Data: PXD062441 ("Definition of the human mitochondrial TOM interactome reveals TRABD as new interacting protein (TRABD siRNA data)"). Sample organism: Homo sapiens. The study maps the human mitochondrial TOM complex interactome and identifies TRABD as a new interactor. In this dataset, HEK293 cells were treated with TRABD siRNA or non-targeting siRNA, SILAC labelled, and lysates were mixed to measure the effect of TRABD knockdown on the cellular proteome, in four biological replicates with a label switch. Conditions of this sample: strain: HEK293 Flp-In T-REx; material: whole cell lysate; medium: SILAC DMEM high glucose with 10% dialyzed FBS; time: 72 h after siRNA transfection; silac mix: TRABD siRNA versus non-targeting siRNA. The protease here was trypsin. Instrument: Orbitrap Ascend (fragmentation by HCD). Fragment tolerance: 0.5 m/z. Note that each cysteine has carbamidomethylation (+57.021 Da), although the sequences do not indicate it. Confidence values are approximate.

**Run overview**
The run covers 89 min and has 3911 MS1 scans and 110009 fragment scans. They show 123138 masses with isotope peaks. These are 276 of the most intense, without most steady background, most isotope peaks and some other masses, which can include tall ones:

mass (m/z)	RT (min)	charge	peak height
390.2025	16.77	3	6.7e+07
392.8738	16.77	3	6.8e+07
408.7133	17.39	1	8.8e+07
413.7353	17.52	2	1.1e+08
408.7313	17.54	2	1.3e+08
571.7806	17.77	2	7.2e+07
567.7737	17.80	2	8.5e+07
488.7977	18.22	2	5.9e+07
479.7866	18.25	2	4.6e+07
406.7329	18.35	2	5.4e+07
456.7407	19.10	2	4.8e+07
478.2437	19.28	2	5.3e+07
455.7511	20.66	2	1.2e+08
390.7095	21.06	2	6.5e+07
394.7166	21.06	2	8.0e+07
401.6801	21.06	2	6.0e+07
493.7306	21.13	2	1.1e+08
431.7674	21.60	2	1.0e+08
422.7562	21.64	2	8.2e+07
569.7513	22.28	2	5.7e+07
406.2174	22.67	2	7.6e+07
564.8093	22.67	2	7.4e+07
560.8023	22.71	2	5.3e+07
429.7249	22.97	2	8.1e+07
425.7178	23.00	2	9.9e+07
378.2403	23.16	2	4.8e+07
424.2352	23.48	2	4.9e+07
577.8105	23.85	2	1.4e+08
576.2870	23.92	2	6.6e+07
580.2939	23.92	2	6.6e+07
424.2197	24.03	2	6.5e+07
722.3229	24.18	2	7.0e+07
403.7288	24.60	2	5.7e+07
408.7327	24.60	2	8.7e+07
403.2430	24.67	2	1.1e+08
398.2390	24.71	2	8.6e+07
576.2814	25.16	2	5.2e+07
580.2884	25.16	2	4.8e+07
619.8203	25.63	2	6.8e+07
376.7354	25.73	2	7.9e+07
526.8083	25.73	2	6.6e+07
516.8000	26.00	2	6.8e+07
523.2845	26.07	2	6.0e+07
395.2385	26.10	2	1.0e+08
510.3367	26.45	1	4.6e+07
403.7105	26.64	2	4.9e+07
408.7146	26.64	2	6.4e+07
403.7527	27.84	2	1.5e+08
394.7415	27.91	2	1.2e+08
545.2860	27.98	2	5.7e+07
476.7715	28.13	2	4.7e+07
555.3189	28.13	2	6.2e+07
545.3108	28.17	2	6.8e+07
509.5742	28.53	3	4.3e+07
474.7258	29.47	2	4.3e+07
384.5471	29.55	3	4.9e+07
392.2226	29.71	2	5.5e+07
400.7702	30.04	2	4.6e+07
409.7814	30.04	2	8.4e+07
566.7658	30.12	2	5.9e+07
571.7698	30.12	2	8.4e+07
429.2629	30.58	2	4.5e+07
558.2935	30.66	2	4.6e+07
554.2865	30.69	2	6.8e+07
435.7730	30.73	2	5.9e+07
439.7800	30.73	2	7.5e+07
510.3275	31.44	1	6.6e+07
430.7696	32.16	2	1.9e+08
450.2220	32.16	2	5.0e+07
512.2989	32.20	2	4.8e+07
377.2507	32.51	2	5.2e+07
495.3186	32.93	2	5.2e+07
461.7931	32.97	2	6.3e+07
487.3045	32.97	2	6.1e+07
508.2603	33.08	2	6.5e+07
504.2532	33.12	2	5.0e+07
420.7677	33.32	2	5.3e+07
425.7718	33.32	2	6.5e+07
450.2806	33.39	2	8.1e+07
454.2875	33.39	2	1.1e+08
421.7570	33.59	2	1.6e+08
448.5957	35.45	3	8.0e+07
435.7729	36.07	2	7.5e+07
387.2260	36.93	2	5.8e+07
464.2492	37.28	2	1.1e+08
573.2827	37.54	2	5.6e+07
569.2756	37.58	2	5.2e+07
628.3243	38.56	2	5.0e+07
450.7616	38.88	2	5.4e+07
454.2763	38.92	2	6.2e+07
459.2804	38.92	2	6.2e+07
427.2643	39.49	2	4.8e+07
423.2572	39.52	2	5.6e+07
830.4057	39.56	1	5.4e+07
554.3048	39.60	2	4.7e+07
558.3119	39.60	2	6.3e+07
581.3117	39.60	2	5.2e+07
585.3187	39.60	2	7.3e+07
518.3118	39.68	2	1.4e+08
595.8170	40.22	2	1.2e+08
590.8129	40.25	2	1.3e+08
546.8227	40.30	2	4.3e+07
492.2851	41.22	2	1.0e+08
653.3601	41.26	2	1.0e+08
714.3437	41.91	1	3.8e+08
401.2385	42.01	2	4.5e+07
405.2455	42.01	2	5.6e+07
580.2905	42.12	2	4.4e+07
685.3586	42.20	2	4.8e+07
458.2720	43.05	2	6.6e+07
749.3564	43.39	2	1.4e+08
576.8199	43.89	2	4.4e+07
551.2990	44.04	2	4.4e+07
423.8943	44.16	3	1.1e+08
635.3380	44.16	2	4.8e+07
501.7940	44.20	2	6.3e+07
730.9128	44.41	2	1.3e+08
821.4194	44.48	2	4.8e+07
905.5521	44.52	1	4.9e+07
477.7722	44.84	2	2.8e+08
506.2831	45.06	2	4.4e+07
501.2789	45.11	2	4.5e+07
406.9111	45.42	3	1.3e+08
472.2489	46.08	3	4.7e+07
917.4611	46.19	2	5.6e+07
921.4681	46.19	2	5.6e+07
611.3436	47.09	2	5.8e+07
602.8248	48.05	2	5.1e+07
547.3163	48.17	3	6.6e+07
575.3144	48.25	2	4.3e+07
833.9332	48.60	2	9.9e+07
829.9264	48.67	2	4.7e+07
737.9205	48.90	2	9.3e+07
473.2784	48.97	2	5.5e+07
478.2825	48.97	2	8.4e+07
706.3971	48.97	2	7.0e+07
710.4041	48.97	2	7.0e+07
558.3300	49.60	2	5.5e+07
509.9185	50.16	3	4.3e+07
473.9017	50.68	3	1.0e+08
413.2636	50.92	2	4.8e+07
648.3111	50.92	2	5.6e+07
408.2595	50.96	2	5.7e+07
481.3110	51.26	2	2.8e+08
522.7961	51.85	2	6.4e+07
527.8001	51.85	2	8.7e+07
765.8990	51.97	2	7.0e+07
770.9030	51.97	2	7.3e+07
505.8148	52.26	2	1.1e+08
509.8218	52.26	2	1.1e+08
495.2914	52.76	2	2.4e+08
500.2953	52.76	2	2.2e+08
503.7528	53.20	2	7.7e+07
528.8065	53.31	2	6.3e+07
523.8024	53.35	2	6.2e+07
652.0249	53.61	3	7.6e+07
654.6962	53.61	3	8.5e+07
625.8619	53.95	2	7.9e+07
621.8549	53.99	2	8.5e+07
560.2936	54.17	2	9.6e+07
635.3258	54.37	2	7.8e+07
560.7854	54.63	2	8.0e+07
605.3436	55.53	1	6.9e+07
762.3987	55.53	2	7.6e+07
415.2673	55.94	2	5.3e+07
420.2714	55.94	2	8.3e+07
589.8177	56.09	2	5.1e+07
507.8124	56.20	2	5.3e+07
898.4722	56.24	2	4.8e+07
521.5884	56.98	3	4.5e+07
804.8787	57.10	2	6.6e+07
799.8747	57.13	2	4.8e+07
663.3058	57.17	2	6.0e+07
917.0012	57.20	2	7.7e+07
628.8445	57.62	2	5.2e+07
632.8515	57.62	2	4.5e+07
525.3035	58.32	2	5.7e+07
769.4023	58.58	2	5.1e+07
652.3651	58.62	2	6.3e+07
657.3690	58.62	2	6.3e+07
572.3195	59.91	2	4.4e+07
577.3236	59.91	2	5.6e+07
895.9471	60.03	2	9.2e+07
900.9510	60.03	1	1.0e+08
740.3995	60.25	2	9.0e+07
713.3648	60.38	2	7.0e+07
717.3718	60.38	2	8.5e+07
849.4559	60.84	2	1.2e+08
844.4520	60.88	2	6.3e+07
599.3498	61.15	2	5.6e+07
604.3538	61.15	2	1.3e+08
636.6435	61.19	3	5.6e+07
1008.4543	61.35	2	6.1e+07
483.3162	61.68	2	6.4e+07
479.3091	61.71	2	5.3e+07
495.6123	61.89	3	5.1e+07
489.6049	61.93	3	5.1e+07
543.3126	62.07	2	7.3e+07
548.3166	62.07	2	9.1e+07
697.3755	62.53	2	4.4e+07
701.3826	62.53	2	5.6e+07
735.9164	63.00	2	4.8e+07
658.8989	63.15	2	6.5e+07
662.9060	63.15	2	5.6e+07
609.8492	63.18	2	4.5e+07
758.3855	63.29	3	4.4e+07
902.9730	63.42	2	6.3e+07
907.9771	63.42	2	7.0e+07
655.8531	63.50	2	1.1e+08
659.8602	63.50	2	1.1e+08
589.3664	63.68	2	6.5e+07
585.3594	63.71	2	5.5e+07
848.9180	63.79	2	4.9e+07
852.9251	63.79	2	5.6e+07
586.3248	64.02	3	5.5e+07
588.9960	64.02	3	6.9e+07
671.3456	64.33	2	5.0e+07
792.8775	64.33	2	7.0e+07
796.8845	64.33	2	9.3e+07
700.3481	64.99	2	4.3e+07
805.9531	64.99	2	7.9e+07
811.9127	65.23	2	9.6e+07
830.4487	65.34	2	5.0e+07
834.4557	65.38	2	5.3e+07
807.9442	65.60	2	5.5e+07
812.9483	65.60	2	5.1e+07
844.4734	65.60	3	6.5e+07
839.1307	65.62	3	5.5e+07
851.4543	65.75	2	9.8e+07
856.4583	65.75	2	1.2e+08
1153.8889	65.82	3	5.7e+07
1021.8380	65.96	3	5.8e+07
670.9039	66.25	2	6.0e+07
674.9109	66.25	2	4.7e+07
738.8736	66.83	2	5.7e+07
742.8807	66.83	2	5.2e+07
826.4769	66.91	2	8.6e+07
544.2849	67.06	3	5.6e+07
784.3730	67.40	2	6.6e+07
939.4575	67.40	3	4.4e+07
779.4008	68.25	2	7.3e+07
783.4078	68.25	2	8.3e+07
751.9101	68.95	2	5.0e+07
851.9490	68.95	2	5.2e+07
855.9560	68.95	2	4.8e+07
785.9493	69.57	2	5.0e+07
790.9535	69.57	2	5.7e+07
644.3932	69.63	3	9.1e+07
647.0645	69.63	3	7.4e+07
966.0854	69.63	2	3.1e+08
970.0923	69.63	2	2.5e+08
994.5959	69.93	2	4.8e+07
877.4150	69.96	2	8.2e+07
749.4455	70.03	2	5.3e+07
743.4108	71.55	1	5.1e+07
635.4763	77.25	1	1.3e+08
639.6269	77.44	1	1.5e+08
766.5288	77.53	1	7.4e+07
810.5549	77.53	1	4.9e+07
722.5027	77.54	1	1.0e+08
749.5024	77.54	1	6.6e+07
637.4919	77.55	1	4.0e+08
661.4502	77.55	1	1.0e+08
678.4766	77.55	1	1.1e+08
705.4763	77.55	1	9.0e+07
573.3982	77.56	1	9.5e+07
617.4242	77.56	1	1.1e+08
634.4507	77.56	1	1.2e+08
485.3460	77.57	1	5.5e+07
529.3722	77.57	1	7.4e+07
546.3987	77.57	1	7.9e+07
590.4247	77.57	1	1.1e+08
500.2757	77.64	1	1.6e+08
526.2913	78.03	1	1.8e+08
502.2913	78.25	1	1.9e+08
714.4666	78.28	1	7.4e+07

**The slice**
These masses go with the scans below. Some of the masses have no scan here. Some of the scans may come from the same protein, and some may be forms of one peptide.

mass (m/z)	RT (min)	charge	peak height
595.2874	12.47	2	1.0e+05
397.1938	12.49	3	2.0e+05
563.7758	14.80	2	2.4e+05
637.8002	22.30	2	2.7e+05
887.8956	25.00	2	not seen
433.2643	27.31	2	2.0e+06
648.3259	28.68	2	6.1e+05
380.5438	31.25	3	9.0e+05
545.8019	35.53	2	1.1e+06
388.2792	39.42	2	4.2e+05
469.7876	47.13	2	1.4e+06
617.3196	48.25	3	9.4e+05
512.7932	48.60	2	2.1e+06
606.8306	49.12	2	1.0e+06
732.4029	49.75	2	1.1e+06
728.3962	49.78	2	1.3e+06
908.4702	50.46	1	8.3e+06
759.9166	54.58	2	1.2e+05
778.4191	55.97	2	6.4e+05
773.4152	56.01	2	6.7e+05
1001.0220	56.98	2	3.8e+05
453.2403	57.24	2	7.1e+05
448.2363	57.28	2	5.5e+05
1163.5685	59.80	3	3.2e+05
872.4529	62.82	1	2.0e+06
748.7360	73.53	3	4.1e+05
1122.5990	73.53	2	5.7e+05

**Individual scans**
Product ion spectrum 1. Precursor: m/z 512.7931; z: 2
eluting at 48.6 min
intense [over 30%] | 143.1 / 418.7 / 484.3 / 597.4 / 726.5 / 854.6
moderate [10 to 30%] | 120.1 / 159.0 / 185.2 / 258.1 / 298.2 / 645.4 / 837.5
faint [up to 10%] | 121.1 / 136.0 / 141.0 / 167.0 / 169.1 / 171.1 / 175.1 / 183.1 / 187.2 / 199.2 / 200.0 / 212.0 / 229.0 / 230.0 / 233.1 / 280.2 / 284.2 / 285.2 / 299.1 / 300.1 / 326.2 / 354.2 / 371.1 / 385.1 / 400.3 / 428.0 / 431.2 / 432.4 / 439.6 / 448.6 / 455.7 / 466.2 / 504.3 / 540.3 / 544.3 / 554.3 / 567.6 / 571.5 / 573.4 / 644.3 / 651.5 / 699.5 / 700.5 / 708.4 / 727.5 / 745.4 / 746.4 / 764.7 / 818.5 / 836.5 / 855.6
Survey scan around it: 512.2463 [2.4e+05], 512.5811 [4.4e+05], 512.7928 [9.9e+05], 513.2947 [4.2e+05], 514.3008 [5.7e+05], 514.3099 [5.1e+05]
Peak labels:
m/z 185.2: y1 +R[Label:13C(6)15N(4)]
m/z 298.2: y2 +L
m/z 484.3: y3 +W
m/z 597.4: y4 +L
m/z 726.5: y5 +E
m/z 854.6: y6 +Q
m/z 171.1: b2 +AV
m/z 708.4: y5-18
m/z 836.5: y6-18
m/z 837.5: y6-17
m/z 418.7: y6-18^2
m/z 143.1: a2
m/z 159.0: W immonium
m/z 855.6: y6+i
Best hit: AVQELWLR[Label:13C(6)15N(4)]
Confidence: 99%

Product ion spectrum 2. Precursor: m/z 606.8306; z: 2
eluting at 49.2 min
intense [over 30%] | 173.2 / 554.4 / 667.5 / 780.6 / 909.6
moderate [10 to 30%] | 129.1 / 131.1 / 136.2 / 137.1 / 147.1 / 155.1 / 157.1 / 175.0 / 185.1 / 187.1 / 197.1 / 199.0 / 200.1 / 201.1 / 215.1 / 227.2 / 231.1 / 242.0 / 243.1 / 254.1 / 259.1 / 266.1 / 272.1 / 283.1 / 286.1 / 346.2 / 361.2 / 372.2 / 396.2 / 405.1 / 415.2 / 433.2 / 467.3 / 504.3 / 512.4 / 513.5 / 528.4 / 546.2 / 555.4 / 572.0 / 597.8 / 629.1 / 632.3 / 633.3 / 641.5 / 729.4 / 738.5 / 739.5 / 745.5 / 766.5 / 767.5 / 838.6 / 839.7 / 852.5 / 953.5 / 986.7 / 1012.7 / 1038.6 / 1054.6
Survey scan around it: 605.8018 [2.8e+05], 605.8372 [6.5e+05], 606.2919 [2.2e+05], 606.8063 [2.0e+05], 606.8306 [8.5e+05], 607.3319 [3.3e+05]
Peak labels:
m/z 155.1: y1 +K[Label:13C(6)15N(2)]
m/z 283.1: y2 +Q
m/z 396.2: y3 +L
m/z 467.3: y4 +A
m/z 554.4: y5 +S
m/z 667.5: y6 +L
m/z 780.6: y7 +L
m/z 909.6: y8 +E
m/z 1038.6: y9 +E
m/z 175.0: b2 +SS
m/z 433.2: b4 +EE
m/z 546.2: b5 +L
m/z 137.1: y1-18
m/z 157.1: b2-18
m/z 286.1: b3-18
m/z 415.2: b4-18
m/z 147.1: a2
m/z 405.1: a4
m/z 597.8: p-18^2
m/z 555.4: y5+i
Best hit: SSEELLSALQK[Label:13C(6)15N(2)]
Confidence: 99%

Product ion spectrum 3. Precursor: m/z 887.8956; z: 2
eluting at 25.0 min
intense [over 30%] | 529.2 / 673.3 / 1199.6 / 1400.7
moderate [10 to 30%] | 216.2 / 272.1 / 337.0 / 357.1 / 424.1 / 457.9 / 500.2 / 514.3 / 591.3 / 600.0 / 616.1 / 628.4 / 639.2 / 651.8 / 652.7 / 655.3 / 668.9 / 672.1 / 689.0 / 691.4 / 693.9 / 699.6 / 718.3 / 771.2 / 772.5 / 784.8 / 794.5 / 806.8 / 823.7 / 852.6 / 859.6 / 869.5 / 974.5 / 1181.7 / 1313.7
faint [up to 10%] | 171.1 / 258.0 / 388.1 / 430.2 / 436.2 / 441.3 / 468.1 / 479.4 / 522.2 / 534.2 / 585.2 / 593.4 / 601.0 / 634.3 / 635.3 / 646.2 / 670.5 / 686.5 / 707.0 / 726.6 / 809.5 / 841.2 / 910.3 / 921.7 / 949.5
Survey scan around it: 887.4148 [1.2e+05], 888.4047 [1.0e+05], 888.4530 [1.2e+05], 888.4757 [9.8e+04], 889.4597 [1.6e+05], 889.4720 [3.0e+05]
Peak labels:
m/z 272.1: y2 +SR[Label:13C(6)15N(4)]
m/z 529.2: y4 +PC
m/z 673.3: y6 +GS
m/z 772.5: y7 +V
m/z 859.6: y8 +S
m/z 430.2: y8^2
m/z 974.5: y9 +D
m/z 1199.6: y11 +PQ
m/z 1313.7: y12 +N
m/z 1400.7: y13 +S
m/z 171.1: b2-18
m/z 655.3: b7-18 or y6-18
Best hit: TSSVSNPQDSVGSPCSR[Label:13C(6)15N(4)]
Confidence: 99%

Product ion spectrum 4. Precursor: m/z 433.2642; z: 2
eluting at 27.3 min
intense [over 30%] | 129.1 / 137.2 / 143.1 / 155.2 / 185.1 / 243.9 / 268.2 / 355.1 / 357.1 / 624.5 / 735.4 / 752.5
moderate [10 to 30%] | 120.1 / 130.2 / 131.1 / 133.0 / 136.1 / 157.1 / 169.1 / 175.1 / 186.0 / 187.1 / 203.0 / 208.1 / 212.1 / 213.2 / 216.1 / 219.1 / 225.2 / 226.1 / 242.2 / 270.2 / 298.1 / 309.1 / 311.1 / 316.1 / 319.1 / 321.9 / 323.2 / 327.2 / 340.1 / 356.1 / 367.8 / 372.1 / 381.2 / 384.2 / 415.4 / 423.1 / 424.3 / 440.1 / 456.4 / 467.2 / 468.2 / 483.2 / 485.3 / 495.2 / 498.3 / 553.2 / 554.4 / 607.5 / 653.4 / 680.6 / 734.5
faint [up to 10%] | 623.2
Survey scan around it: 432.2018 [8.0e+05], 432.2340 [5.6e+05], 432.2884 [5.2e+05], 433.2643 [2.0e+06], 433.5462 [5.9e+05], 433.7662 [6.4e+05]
Peak labels:
m/z 155.2: y1 +K[Label:13C(6)15N(2)]
m/z 268.2: y2 +L
m/z 381.2: y3 +I
m/z 624.5: y5 +NE
m/z 752.5: y6 +Q
m/z 242.2: b2 +LQ
m/z 485.3: b4 +NE
m/z 137.2: y1-18
m/z 734.5: y6-18
m/z 225.2: b2-17
m/z 468.2: b4-17
m/z 424.3: p-18^2
Best hit: LQNEILK[Label:13C(6)15N(2)]
Confidence: 99%

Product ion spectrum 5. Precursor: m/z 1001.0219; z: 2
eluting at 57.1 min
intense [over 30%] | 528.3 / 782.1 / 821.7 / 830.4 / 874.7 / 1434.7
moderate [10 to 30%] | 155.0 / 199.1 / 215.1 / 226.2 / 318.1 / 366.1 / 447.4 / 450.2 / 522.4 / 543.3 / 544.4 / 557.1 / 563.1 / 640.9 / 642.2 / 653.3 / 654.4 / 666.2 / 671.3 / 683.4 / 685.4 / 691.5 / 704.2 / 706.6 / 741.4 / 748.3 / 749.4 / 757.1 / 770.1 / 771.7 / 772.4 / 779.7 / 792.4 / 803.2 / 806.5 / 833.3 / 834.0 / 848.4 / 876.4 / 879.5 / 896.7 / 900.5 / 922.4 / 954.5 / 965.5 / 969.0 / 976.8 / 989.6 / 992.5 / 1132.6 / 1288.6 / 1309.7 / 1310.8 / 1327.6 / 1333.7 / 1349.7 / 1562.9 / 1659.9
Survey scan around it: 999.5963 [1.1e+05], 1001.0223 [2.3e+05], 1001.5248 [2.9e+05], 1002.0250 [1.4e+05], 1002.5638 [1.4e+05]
Peak labels:
m/z 155.0: y1 +K[Label:13C(6)15N(2)]
m/z 318.1: y2 +Y
m/z 528.3: y4 +PI
m/z 691.5: y5 +Y
m/z 876.4: y7 +AN
m/z 989.6: y8 +I
m/z 1333.7: y11 +NTE
m/z 1434.7: y12 +T
m/z 1562.9: y13 +Q
m/z 782.1: y13^2
m/z 1659.9: y14 +P
m/z 830.4: y14^2
m/z 1310.8: b12
m/z 821.7: y14-18^2
m/z 199.1: a2
Best hit: LLDPQTNTEIANYPIYK[Label:13C(6)15N(2)]
Confidence: 99%

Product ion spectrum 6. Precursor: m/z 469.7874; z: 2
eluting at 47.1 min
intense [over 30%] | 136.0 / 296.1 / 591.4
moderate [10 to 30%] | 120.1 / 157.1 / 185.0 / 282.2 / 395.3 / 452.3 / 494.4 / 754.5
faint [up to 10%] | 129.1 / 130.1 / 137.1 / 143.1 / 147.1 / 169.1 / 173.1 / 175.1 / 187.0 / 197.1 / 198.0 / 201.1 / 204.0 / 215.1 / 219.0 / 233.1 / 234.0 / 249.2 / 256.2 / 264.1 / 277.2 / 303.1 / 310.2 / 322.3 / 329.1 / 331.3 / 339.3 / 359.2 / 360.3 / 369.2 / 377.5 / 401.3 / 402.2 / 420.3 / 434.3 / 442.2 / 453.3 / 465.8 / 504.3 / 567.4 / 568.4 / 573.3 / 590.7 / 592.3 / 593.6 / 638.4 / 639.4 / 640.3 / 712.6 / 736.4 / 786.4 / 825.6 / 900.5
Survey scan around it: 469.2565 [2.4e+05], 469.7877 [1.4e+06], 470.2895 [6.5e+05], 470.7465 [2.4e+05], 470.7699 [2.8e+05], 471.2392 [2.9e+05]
Peak labels:
m/z 282.2: y2 +PR[Label:13C(6)15N(4)]
m/z 395.3: y3 +I
m/z 494.4: y4 +V
m/z 591.4: y5 +P
m/z 296.1: y5^2
m/z 264.1: y2-18
m/z 573.3: y5-18
m/z 157.1: a2
m/z 185.0: y1 or b2
m/z 754.5: y6 or b7
m/z 136.0: Y immonium
m/z 592.3: y5+i
Best hit: ALYPVIPR[Label:13C(6)15N(4)]
Confidence: 99%

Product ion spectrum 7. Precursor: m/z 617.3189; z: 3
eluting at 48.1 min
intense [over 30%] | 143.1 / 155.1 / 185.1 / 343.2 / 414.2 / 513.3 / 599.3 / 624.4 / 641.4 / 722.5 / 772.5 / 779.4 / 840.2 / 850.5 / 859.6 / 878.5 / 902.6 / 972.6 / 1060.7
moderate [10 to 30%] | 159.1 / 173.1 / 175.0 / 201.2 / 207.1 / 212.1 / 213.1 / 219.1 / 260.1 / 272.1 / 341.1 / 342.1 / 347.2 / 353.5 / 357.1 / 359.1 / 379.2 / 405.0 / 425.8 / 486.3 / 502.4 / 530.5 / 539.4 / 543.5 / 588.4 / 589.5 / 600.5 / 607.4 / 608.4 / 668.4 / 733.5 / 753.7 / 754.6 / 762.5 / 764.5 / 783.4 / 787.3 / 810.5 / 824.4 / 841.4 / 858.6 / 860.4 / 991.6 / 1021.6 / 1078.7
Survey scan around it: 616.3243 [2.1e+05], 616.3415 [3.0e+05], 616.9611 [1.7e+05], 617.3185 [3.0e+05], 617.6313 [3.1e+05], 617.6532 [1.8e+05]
Peak labels:
m/z 185.1: y1 +R[Label:13C(6)15N(4)]
m/z 343.2: y3 +SA
m/z 414.2: y4 +A
m/z 513.3: y5 +V
m/z 641.4: y6 +Q
m/z 772.5: y7 +M
m/z 859.6: y8 +S
m/z 972.6: y9 +L
m/z 379.2: b3 +LQH
m/z 607.4: b5 +VE
m/z 722.5: b6 +D
m/z 779.4: b7 +G
m/z 878.5: b8 +V
m/z 991.6: b9 +L
m/z 1078.7: b10 +S
m/z 589.5: b5-18
m/z 860.4: y8+i
Best hit: LQHVEDGVLSMQVASAR[Label:13C(6)15N(4)]
Confidence: 99%

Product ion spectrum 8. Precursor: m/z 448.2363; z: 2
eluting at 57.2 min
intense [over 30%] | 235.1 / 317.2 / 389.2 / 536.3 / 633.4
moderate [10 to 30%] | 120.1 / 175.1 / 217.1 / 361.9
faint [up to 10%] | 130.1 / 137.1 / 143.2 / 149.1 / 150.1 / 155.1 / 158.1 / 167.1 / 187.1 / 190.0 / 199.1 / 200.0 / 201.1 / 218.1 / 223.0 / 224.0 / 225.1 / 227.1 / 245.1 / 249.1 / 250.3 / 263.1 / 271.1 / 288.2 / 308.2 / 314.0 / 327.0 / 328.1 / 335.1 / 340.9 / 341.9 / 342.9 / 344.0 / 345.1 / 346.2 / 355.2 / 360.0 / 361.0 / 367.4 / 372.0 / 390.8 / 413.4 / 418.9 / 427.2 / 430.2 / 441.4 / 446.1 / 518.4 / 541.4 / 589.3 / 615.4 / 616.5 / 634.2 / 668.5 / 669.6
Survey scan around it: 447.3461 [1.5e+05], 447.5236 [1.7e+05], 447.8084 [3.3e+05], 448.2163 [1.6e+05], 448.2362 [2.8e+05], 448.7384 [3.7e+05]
Peak labels:
m/z 175.1: y1 +R
m/z 288.2: y2 +I
m/z 389.2: y3 +T
m/z 536.3: y4 +F
m/z 633.4: y5 +P
m/z 317.2: y5^2
m/z 263.1: b2 +DF
m/z 158.1: y1-17
m/z 245.1: b2-18
m/z 235.1: a2
m/z 120.1: F immonium
Best hit: DFPFTIR
Confidence: 99%

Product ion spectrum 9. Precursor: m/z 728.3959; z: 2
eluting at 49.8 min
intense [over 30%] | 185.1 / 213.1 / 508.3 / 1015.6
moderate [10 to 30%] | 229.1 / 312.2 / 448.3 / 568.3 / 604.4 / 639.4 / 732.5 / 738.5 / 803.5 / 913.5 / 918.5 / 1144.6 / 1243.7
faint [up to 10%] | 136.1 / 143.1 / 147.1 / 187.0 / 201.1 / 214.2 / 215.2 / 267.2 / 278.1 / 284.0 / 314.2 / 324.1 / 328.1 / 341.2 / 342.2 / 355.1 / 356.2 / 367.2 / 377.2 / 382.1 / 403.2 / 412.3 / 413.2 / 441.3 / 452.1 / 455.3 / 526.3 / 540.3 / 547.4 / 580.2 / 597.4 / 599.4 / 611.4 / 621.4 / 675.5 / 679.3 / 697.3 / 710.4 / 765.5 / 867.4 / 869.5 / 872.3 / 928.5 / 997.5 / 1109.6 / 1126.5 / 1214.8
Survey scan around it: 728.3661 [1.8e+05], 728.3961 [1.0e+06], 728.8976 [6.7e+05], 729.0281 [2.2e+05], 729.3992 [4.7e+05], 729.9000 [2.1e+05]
Peak labels:
m/z 147.1: y1 +K
m/z 278.1: y2 +M
m/z 377.2: y3 +V
m/z 448.3: y4 +A
m/z 547.4: y5 +V
m/z 604.4: y6 +G
m/z 675.5: y7 +A
m/z 732.5: y8 +G
m/z 803.5: y9 +A
m/z 918.5: y10 +D
m/z 1015.6: y11 +P
m/z 508.3: y11^2
m/z 1144.6: y12 +E
m/z 1243.7: y13 +V
m/z 213.1: b2 +VL
m/z 312.2: b3 +V
m/z 441.3: b4 +E
m/z 997.5: y11-18
m/z 1126.5: y12-18
m/z 185.1: a2
Best hit: VLVEPDAGAGVAVMK
Confidence: 99%

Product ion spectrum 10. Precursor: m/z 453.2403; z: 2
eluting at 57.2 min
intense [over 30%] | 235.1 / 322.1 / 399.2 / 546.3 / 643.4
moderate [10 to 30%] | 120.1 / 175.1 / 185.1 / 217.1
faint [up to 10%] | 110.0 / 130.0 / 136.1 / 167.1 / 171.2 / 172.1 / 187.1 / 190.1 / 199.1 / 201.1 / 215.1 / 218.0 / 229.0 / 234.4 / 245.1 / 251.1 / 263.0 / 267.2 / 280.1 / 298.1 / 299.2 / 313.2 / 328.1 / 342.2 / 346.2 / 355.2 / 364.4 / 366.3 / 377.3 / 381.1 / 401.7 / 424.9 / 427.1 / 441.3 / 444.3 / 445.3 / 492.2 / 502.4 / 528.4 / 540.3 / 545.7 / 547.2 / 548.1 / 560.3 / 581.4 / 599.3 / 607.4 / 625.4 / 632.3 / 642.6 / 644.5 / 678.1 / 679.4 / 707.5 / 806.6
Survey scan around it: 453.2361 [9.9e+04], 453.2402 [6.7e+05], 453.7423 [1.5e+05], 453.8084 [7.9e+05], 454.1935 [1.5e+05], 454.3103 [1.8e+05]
Compared with scan 8, this peptide measures about 10.01 Da heavier. Recurring here: that scan's b2. Shifted by that mass: that scan's y1 to 185.1, y2 to 298.1, y3 to 399.2, y4 to 546.3, y5 to 643.4.
Peak labels:
m/z 185.1: y1 +R[Label:13C(6)15N(4)]
m/z 298.1: y2 +I
m/z 399.2: y3 +T
m/z 546.3: y4 +F
m/z 643.4: y5 +P
m/z 322.1: y5^2
m/z 263.0: b2 +DF
m/z 167.1: y1-18
m/z 280.1: y2-18
m/z 528.4: y4-18
m/z 625.4: y5-18
m/z 245.1: b2-18
m/z 342.2: b3-18
m/z 235.1: a2
m/z 120.1: F immonium
m/z 547.2: y4+i
m/z 644.5: y5+i
Best hit: DFPFTIR[Label:13C(6)15N(4)]
Confidence: 99%

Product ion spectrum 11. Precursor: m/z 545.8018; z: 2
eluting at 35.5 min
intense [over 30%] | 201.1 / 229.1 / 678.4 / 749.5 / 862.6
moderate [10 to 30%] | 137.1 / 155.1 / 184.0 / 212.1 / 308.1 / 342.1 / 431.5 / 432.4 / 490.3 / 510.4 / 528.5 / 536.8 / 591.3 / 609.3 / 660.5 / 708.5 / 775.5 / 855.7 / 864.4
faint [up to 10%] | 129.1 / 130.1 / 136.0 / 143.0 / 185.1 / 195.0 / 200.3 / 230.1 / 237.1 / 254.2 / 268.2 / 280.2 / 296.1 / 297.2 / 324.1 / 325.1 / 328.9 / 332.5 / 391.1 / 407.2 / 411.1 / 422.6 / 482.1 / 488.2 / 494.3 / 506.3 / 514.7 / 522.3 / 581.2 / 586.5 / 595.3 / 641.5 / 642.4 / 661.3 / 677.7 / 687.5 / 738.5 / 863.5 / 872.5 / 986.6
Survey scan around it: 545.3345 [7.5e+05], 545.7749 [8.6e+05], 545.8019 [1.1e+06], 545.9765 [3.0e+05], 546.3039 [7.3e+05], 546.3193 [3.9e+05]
Peak labels:
m/z 155.1: y1 +K[Label:13C(6)15N(2)]
m/z 254.2: y2 +V
m/z 490.3: y4 +HV
m/z 660.5: y6 +GI
m/z 775.5: y7 +D
m/z 862.6: y8 +S
m/z 229.1: b2 +DL
m/z 488.2: b5 +SDG
m/z 738.5: b7 +IH
m/z 137.1: y1-18
m/z 586.5: y5-17
m/z 642.4: y6-18
m/z 201.1: a2
m/z 536.8: p-18^2
m/z 661.3: y6+i
m/z 863.5: y8+i
Best hit: DLSDGIHVVK[Label:13C(6)15N(2)]
Confidence: 99%

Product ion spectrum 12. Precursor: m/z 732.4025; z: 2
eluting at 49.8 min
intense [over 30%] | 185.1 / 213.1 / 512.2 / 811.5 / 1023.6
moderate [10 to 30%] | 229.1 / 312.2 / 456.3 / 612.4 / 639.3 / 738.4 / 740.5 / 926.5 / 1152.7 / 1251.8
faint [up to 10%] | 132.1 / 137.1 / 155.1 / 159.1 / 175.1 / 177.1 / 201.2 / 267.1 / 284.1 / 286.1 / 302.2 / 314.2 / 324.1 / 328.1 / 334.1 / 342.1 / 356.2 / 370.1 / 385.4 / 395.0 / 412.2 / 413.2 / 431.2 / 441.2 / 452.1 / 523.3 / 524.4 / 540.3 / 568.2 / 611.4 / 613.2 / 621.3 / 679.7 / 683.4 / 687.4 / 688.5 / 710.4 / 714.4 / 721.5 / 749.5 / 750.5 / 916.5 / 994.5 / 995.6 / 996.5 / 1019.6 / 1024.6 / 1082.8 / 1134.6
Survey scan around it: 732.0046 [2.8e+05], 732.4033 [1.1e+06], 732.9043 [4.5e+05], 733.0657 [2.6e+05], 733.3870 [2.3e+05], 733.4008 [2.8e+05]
Relative to scan 9, this peptide measures about 8.01 Da heavier. Recurring here: scan 9's b2, b3 and b4. Shifted by that mass: scan 9's y1 to 155.1, y2 to 286.1, y3 to 385.4, y4 to 456.3, y6 to 612.4.
Peak labels:
m/z 155.1: y1 +K[Label:13C(6)15N(2)]
m/z 286.1: y2 +M
m/z 385.4: y3 +V
m/z 456.3: y4 +A
m/z 612.4: y6 +GV
m/z 683.4: y7 +A
m/z 740.5: y8 +G
m/z 811.5: y9 +A
m/z 926.5: y10 +D
m/z 1023.6: y11 +P
m/z 512.2: y11^2
m/z 1152.7: y12 +E
m/z 1251.8: y13 +V
m/z 213.1: b2 +VL
m/z 312.2: b3 +V
m/z 441.2: b4 +E
m/z 137.1: y1-18
m/z 1134.6: y12-18
m/z 185.1: a2
m/z 1024.6: y11+i
Best hit: VLVEPDAGAGVAVMK[Label:13C(6)15N(2)]
Confidence: 99%

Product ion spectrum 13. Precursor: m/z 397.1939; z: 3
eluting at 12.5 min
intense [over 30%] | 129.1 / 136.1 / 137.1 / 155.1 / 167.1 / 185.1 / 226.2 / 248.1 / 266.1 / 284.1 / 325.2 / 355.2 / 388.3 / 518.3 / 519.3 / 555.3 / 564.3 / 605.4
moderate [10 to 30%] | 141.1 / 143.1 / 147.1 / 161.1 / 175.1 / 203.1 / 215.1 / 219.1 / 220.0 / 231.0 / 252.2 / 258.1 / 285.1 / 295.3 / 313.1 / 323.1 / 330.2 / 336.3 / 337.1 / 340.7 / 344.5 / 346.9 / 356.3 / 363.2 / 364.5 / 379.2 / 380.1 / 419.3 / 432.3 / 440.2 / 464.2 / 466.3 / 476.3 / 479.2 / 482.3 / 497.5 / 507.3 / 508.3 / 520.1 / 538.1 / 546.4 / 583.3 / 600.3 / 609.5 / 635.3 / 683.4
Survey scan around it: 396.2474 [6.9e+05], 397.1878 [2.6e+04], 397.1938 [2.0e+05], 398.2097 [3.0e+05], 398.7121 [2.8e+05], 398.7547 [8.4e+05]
Peak labels:
m/z 155.1: y1 +K[Label:13C(6)15N(2)]
m/z 226.2: y2 +A
m/z 325.2: y3 +V
m/z 440.2: y4 +D
m/z 555.3: y5 +D
m/z 683.4: y7 +GA
m/z 129.1: b2 +GA
m/z 266.1: b3 +H
m/z 363.2: b4 +P
m/z 507.3: b6 +SG
m/z 564.3: b7 +G
m/z 635.3: b8 +A
m/z 518.3: b12^2
m/z 137.1: y1-18
m/z 248.1: b3-18
Best hit: GAHPSGGADDVAK[Label:13C(6)15N(2)]
Confidence: 99%

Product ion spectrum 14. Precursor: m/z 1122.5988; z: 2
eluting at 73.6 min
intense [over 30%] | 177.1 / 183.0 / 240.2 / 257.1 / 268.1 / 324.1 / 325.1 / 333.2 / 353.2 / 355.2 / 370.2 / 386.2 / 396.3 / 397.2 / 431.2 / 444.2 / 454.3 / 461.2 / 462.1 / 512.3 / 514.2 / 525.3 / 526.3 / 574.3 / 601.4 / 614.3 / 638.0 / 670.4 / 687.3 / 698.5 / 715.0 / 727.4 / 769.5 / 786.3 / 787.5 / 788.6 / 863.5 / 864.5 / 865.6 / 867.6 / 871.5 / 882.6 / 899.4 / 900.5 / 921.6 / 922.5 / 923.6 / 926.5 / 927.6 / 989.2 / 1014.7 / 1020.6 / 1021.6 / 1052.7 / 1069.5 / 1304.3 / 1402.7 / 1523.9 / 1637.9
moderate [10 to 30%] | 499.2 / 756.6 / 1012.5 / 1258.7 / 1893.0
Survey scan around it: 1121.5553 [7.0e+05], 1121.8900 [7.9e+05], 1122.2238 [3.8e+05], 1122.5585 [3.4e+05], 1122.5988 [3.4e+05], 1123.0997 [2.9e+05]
Peak labels:
m/z 454.3: y3 +WLK[Label:13C(6)15N(2)]
m/z 601.4: y4 +F
m/z 698.5: y5 +P
m/z 769.5: y6 +A
m/z 882.6: y7 +I
m/z 1052.7: y9 +GI
m/z 1523.9: y13
m/z 1637.9: y14 +N
m/z 324.1: b2 +YC
m/z 864.5: y7-18
Best hit: YCIGLNETQLGIIAPFWLK[Label:13C(6)15N(2)]
Confidence: 99%

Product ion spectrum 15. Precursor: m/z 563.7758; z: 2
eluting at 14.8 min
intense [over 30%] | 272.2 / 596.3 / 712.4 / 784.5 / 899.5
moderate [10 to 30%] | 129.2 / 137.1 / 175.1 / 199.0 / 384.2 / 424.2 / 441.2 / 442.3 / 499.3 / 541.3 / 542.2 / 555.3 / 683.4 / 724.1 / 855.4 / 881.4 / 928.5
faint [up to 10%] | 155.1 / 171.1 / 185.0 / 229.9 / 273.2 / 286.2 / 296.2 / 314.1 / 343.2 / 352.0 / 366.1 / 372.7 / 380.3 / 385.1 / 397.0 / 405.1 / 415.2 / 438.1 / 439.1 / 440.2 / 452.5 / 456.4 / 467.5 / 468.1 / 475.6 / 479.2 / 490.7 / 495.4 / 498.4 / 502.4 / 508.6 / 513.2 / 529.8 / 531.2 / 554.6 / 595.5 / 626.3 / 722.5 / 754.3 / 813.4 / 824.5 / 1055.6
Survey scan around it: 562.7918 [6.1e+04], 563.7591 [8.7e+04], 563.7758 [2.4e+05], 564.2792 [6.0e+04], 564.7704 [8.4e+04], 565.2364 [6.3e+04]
Peak labels:
m/z 155.1: y1 +K[Label:13C(6)15N(2)]
m/z 384.2: y3 +TQ
m/z 499.3: y4 +D
m/z 596.3: y5 +P
m/z 683.4: y6 +S
m/z 784.5: y7 +T
m/z 899.5: y8 +D
m/z 1055.6: y10 +GV
m/z 129.2: b2 +AG
m/z 343.2: b4 +VD
m/z 531.2: b6 +TS
m/z 137.1: y1-18
m/z 881.4: y8-18
m/z 441.2: y8-18^2
m/z 513.2: b6-18
m/z 385.1: y3+i
Best hit: AGVDTSPDTQK[Label:13C(6)15N(2)]
Confidence: 99%

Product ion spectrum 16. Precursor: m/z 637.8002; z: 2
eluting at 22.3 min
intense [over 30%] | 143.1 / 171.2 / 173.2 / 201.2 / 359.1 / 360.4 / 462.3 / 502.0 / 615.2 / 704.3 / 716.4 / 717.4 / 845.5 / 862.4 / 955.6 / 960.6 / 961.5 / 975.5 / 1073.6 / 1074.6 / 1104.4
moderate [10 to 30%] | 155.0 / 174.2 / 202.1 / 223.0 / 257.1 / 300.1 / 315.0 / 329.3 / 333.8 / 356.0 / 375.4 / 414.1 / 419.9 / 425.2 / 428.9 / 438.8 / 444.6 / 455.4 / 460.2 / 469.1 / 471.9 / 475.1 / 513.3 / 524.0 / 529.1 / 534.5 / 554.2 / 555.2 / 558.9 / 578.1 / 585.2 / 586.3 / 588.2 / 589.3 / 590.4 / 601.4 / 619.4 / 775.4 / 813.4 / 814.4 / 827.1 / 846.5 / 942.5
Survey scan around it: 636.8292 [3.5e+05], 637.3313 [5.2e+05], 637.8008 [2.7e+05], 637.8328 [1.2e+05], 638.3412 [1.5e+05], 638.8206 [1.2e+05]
Peak labels:
m/z 155.0: y1 +K[Label:13C(6)15N(2)]
m/z 475.1: y3 +CC
m/z 704.3: y5 +TQ
m/z 775.4: y6 +A
m/z 862.4: y7 +S
m/z 975.5: y8 +L
m/z 1104.4: y9 +E
m/z 171.2: b2 +VA
m/z 300.1: b3 +E
m/z 960.6: b9
m/z 585.2: y4-18
m/z 942.5: b9-18
m/z 143.1: a2
Best hit: VAELSATQCCK[Label:13C(6)15N(2)]
Confidence: 99%

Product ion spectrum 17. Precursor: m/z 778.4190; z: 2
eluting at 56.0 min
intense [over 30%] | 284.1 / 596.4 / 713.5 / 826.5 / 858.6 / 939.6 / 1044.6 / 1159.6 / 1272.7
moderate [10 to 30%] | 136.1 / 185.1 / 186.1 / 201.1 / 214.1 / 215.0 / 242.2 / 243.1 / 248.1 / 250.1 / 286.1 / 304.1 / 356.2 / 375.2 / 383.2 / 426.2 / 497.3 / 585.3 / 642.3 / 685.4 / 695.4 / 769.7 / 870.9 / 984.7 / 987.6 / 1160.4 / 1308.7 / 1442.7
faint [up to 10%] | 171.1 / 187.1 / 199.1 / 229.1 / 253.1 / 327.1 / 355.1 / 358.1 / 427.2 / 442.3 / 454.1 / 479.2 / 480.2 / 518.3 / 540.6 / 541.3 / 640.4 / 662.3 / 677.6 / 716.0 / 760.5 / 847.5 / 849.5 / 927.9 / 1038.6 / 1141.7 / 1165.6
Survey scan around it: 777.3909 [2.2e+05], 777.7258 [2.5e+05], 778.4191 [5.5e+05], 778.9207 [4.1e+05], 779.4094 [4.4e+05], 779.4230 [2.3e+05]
Peak labels:
m/z 185.1: y1 +R[Label:13C(6)15N(4)]
m/z 286.1: y2 +T
m/z 383.2: y3 +P
m/z 497.3: y4 +N
m/z 596.4: y5 +V
m/z 695.4: y6 +V
m/z 858.6: y7 +Y
m/z 987.6: y8 +E
m/z 1044.6: y9 +G
m/z 1159.6: y10 +D
m/z 1272.7: y11 +I
m/z 1442.7: y13 +GI
m/z 171.1: b2 +IG
m/z 284.1: b3 +I
m/z 479.2: y4-18
m/z 480.2: y4-17
m/z 541.3: a6
m/z 769.7: p-18^2
m/z 136.1: Y immonium
Best hit: IGIIDGEYVVNPTR[Label:13C(6)15N(4)]
Confidence: 99%

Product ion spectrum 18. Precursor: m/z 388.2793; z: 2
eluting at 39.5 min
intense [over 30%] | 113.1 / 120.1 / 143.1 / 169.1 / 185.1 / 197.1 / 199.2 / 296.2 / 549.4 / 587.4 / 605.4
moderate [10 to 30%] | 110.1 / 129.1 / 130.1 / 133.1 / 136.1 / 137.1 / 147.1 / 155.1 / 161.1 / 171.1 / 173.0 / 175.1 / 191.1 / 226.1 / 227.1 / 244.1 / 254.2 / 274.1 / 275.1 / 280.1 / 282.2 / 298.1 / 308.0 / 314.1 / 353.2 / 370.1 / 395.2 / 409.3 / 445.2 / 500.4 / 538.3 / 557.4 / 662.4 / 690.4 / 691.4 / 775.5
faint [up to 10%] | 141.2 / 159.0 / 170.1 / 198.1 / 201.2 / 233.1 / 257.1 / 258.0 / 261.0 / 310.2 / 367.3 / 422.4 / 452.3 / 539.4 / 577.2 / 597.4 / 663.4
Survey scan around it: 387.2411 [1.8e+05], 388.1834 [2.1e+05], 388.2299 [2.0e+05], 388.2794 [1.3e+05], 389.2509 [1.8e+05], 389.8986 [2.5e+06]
Peak labels:
m/z 155.1: y1 +K[Label:13C(6)15N(2)]
m/z 254.2: y2 +V
m/z 353.2: y3 +V
m/z 452.3: y4 +V
m/z 549.4: y5 +P
m/z 275.1: y5^2
m/z 662.4: y6 +I
m/z 137.1: y1-18
m/z 199.2: a2
m/z 296.2: a3
m/z 663.4: y6+i
Best hit: IIPVVVK[Label:13C(6)15N(2)]
Confidence: 99%

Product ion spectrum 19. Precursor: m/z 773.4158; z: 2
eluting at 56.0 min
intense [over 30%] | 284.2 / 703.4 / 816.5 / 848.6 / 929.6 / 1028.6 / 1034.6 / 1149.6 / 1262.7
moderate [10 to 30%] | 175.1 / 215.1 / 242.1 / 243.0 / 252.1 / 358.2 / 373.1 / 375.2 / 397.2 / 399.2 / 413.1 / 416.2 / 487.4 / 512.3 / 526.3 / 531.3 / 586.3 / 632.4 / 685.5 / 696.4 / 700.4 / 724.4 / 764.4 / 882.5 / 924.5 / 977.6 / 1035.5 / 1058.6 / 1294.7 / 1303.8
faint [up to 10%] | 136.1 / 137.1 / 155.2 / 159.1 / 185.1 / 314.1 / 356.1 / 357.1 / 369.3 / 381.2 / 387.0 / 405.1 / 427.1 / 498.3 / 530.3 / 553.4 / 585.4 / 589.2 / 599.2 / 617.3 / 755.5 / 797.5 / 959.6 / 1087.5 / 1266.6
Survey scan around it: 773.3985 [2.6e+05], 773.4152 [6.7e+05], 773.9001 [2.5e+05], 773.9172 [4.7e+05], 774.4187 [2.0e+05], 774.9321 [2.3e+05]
Compared with scan 17, this peptide measures about 10.01 Da lighter. Shared peaks include that scan's b3. Shifted by that mass: scan 17's y1 to 175.1, y3 to 373.1, y4 to 487.4, y5 to 586.3, y6 to 685.5.
Peak labels:
m/z 175.1: y1 +R
m/z 373.1: y3 +PT
m/z 487.4: y4 +N
m/z 586.3: y5 +V
m/z 685.5: y6 +V
m/z 848.6: y7 +Y
m/z 977.6: y8 +E
m/z 1034.6: y9 +G
m/z 1149.6: y10 +D
m/z 1262.7: y11 +I
m/z 284.2: b3 +IGI
m/z 397.2: b4 +I
m/z 512.3: b5 +D
m/z 356.1: y3-17
m/z 959.6: y8-18
m/z 369.3: a4
m/z 764.4: p-18^2
m/z 136.1: Y immonium
m/z 1035.5: y9+i
Best hit: IGIIDGEYVVNPTR
Confidence: 99%

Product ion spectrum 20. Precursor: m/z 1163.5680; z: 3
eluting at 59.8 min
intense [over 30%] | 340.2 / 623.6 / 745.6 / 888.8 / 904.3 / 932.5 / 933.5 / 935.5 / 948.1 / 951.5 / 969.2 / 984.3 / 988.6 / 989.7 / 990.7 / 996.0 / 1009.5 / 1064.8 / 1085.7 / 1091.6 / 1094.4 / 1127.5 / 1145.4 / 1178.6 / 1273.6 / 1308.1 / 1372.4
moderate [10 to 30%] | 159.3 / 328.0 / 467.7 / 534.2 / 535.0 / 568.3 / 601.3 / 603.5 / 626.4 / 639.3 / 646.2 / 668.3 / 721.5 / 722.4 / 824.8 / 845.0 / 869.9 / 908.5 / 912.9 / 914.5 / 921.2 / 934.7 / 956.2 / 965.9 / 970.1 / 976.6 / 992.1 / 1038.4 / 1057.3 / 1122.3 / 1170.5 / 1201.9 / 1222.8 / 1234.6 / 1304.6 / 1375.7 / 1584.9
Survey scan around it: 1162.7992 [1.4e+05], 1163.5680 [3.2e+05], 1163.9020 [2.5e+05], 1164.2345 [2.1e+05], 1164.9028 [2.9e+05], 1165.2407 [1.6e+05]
Peak labels:
m/z 623.6: y6
m/z 722.4: y7 +V
m/z 467.7: y10^2 +PGG
m/z 990.7: y11 +G
m/z 1091.6: y12 +T
m/z 1127.5: y24^2
m/z 1234.6: y26^2 +DV
m/z 1308.1: y27^2 +F
m/z 745.6: b8
m/z 159.3: a2
Best hit: SVGDGETVEFDVVEGEK[Label:13C(6)15N(2)]GAEAANVTGPGGVPVQGSK[Label:13C(6)15N(2)]
Confidence: 90%

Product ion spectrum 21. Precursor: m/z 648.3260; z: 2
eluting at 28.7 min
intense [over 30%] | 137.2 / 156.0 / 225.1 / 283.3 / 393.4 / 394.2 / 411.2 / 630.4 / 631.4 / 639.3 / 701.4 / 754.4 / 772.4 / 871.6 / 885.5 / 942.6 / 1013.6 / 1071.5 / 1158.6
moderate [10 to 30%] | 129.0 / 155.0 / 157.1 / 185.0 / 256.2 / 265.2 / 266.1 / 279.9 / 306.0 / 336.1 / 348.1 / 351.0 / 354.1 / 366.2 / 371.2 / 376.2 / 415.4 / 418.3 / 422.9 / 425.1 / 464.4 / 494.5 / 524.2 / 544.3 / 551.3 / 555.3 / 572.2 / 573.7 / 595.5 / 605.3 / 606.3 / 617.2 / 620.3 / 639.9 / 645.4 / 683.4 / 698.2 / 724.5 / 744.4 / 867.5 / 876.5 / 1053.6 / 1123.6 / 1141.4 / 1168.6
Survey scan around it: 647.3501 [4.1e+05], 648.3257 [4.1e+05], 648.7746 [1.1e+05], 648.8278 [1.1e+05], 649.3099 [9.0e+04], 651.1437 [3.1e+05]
Peak labels:
m/z 155.0: y1 +K[Label:13C(6)15N(2)]
m/z 283.3: y2 +Q
m/z 411.2: y3 +Q
m/z 524.2: y4 +L
m/z 595.5: y5 +A
m/z 724.5: y6 +E
m/z 871.6: y7 +F
m/z 942.6: y8 +A
m/z 1071.5: y9 +E
m/z 1158.6: y10 +S
m/z 225.1: b2 +HS
m/z 354.1: b3 +E
m/z 425.1: b4 +A
m/z 572.2: b5 +F
m/z 701.4: b6 +E
m/z 772.4: b7 +A
m/z 885.5: b8 +L
m/z 1013.6: b9 +Q
m/z 1141.4: b10 +Q
m/z 137.2: y1-18
m/z 265.2: y2-18
m/z 393.4: y3-18
m/z 1053.6: y9-18
m/z 336.1: b3-18
m/z 683.4: b6-18
m/z 754.4: b7-18
m/z 867.5: b8-18
m/z 1123.6: b10-18
m/z 639.3: p-18^2
Best hit: HSEAFEALQQK[Label:13C(6)15N(2)]
Confidence: 99%

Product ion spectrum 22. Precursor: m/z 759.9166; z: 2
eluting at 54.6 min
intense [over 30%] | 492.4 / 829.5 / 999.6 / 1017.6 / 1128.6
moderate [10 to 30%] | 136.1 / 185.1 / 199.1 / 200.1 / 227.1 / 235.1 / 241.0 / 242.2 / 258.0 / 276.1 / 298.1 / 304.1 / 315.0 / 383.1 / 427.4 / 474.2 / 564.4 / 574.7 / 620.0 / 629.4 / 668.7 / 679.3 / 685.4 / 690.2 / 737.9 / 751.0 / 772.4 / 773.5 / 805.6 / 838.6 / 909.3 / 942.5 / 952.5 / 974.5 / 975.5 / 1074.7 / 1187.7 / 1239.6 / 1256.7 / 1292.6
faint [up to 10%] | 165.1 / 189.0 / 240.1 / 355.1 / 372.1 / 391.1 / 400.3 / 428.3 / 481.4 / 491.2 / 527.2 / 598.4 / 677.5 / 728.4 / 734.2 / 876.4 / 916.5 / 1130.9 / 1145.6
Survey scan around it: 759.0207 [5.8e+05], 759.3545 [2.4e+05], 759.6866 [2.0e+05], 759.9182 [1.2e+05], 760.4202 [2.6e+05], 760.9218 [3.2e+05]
Peak labels:
m/z 185.1: y1 +R[Label:13C(6)15N(4)]
m/z 298.1: y2 +I
m/z 492.4: y4 +PP
m/z 677.5: y6 +NA
m/z 805.6: y7 +Q
m/z 1017.6: y9 +PD
m/z 1145.6: y10 +Q
m/z 1292.6: y11 +F
m/z 227.1: b2 +LL
m/z 1128.6: y10-17
m/z 199.1: a2
m/z 474.2: a4 or y4-18
m/z 999.6: a9 or y9-18
m/z 751.0: p-18^2
Best hit: LLFQPDQNAPPIR[Label:13C(6)15N(4)]
Confidence: 99%

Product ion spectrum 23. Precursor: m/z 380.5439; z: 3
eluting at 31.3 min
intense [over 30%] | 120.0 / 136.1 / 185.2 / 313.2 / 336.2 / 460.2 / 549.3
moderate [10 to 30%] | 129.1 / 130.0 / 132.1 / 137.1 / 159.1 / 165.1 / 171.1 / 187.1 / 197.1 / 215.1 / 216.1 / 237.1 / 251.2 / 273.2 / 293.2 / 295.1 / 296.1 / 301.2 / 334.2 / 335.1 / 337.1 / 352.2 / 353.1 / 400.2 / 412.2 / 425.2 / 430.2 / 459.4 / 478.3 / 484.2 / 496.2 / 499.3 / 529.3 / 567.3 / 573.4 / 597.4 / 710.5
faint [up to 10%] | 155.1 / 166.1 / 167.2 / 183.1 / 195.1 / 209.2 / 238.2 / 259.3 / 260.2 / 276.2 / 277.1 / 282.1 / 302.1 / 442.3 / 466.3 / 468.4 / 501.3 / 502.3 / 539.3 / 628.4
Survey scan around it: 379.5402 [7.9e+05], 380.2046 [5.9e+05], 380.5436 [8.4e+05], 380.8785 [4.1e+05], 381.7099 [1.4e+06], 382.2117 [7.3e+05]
Peak labels:
m/z 185.2: y1 +R[Label:13C(6)15N(4)]
m/z 313.2: y2 +Q
m/z 460.2: y3 +F
m/z 573.4: y4 +L
m/z 215.1: b2 +TL
m/z 352.2: b3 +H
m/z 496.2: b5 +GS
m/z 567.3: b6 +A
m/z 167.2: y1-18
m/z 442.3: y3-18
m/z 197.1: b2-18
m/z 334.2: b3-18
m/z 549.3: b6-18
m/z 478.3: b9^2 or b5-18
m/z 120.0: F immonium
Best hit: TLHGSALFQR[Label:13C(6)15N(4)]
Confidence: 99%

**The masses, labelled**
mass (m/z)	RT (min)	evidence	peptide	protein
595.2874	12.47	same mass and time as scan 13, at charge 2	GAHPSGGADDVAK[Label:13C(6)15N(2)]	CKAP4
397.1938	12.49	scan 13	GAHPSGGADDVAK[Label:13C(6)15N(2)]	CKAP4
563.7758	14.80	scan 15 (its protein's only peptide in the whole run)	AGVDTSPDTQK[Label:13C(6)15N(2)]	TXNRD2 (rests on one peptide)
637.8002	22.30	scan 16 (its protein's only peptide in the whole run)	VAELSATQCCK[Label:13C(6)15N(2)]	DCAF8 (rests on one peptide)
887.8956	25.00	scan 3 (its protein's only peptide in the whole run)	TSSVSNPQDSVGSPCSR[Label:13C(6)15N(4)]	PXN (rests on one peptide)
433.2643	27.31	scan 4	LQNEILK[Label:13C(6)15N(2)]	CKAP4
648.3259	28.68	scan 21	HSEAFEALQQK[Label:13C(6)15N(2)]	CKAP4
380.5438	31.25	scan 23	TLHGSALFQR[Label:13C(6)15N(4)]	PNPT1
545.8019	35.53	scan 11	DLSDGIHVVK[Label:13C(6)15N(2)]	CKAP4
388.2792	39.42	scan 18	IIPVVVK[Label:13C(6)15N(2)]	SCYL1
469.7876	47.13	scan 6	ALYPVIPR[Label:13C(6)15N(4)]	PNPT1
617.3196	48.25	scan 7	LQHVEDGVLSMQVASAR[Label:13C(6)15N(4)]	CKAP4
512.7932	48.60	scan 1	AVQELWLR[Label:13C(6)15N(4)]	ECI1
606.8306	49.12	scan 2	SSEELLSALQK[Label:13C(6)15N(2)]	MYO6
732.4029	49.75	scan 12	VLVEPDAGAGVAVMK[Label:13C(6)15N(2)]	ECI1
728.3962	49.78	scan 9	VLVEPDAGAGVAVMK	ECI1
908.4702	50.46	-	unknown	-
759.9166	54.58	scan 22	LLFQPDQNAPPIR[Label:13C(6)15N(4)]	KIF23
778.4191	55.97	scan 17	IGIIDGEYVVNPTR[Label:13C(6)15N(4)]	PNPT1
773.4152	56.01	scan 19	IGIIDGEYVVNPTR	PNPT1
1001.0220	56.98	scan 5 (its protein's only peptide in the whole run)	LLDPQTNTEIANYPIYK[Label:13C(6)15N(2)]	RABGAP1 (rests on one peptide)
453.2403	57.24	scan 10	DFPFTIR[Label:13C(6)15N(4)]	PNPT1
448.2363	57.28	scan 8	DFPFTIR	PNPT1
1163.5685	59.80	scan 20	SVGDGETVEFDVVEGEK[Label:13C(6)15N(2)]GAEAANVTGPGGVPVQGSK[Label:13C(6)15N(2)]	YBX1
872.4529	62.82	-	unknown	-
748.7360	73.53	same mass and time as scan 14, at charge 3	YCIGLNETQLGIIAPFWLK[Label:13C(6)15N(2)]	ECI1
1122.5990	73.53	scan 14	YCIGLNETQLGIIAPFWLK[Label:13C(6)15N(2)]	ECI1

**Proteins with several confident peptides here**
- Scans 1, 9, 12 and 14: 3 peptides of Enoyl-CoA delta isomerase 1, mitochondrial (ECI1, P42126). These scans cover residues 47-61, 127-134 and 172-190 of its 302 residues.
- Scans 4, 7, 11, 13 and 21: 5 peptides of Cytoskeleton-associated protein 4 (CKAP4, Q07065). These scans cover residues 22-34, 207-223, 395-405 and 413-429 of its 602 residues.
- Scans 6, 8, 10, 17, 19 and 23: 4 peptides of Polyribonucleotide nucleotidyltransferase 1, mitochondrial (PNPT1, Q8TCS8). These scans cover residues 193-206, 379-388 and 457-471 of its 783 residues.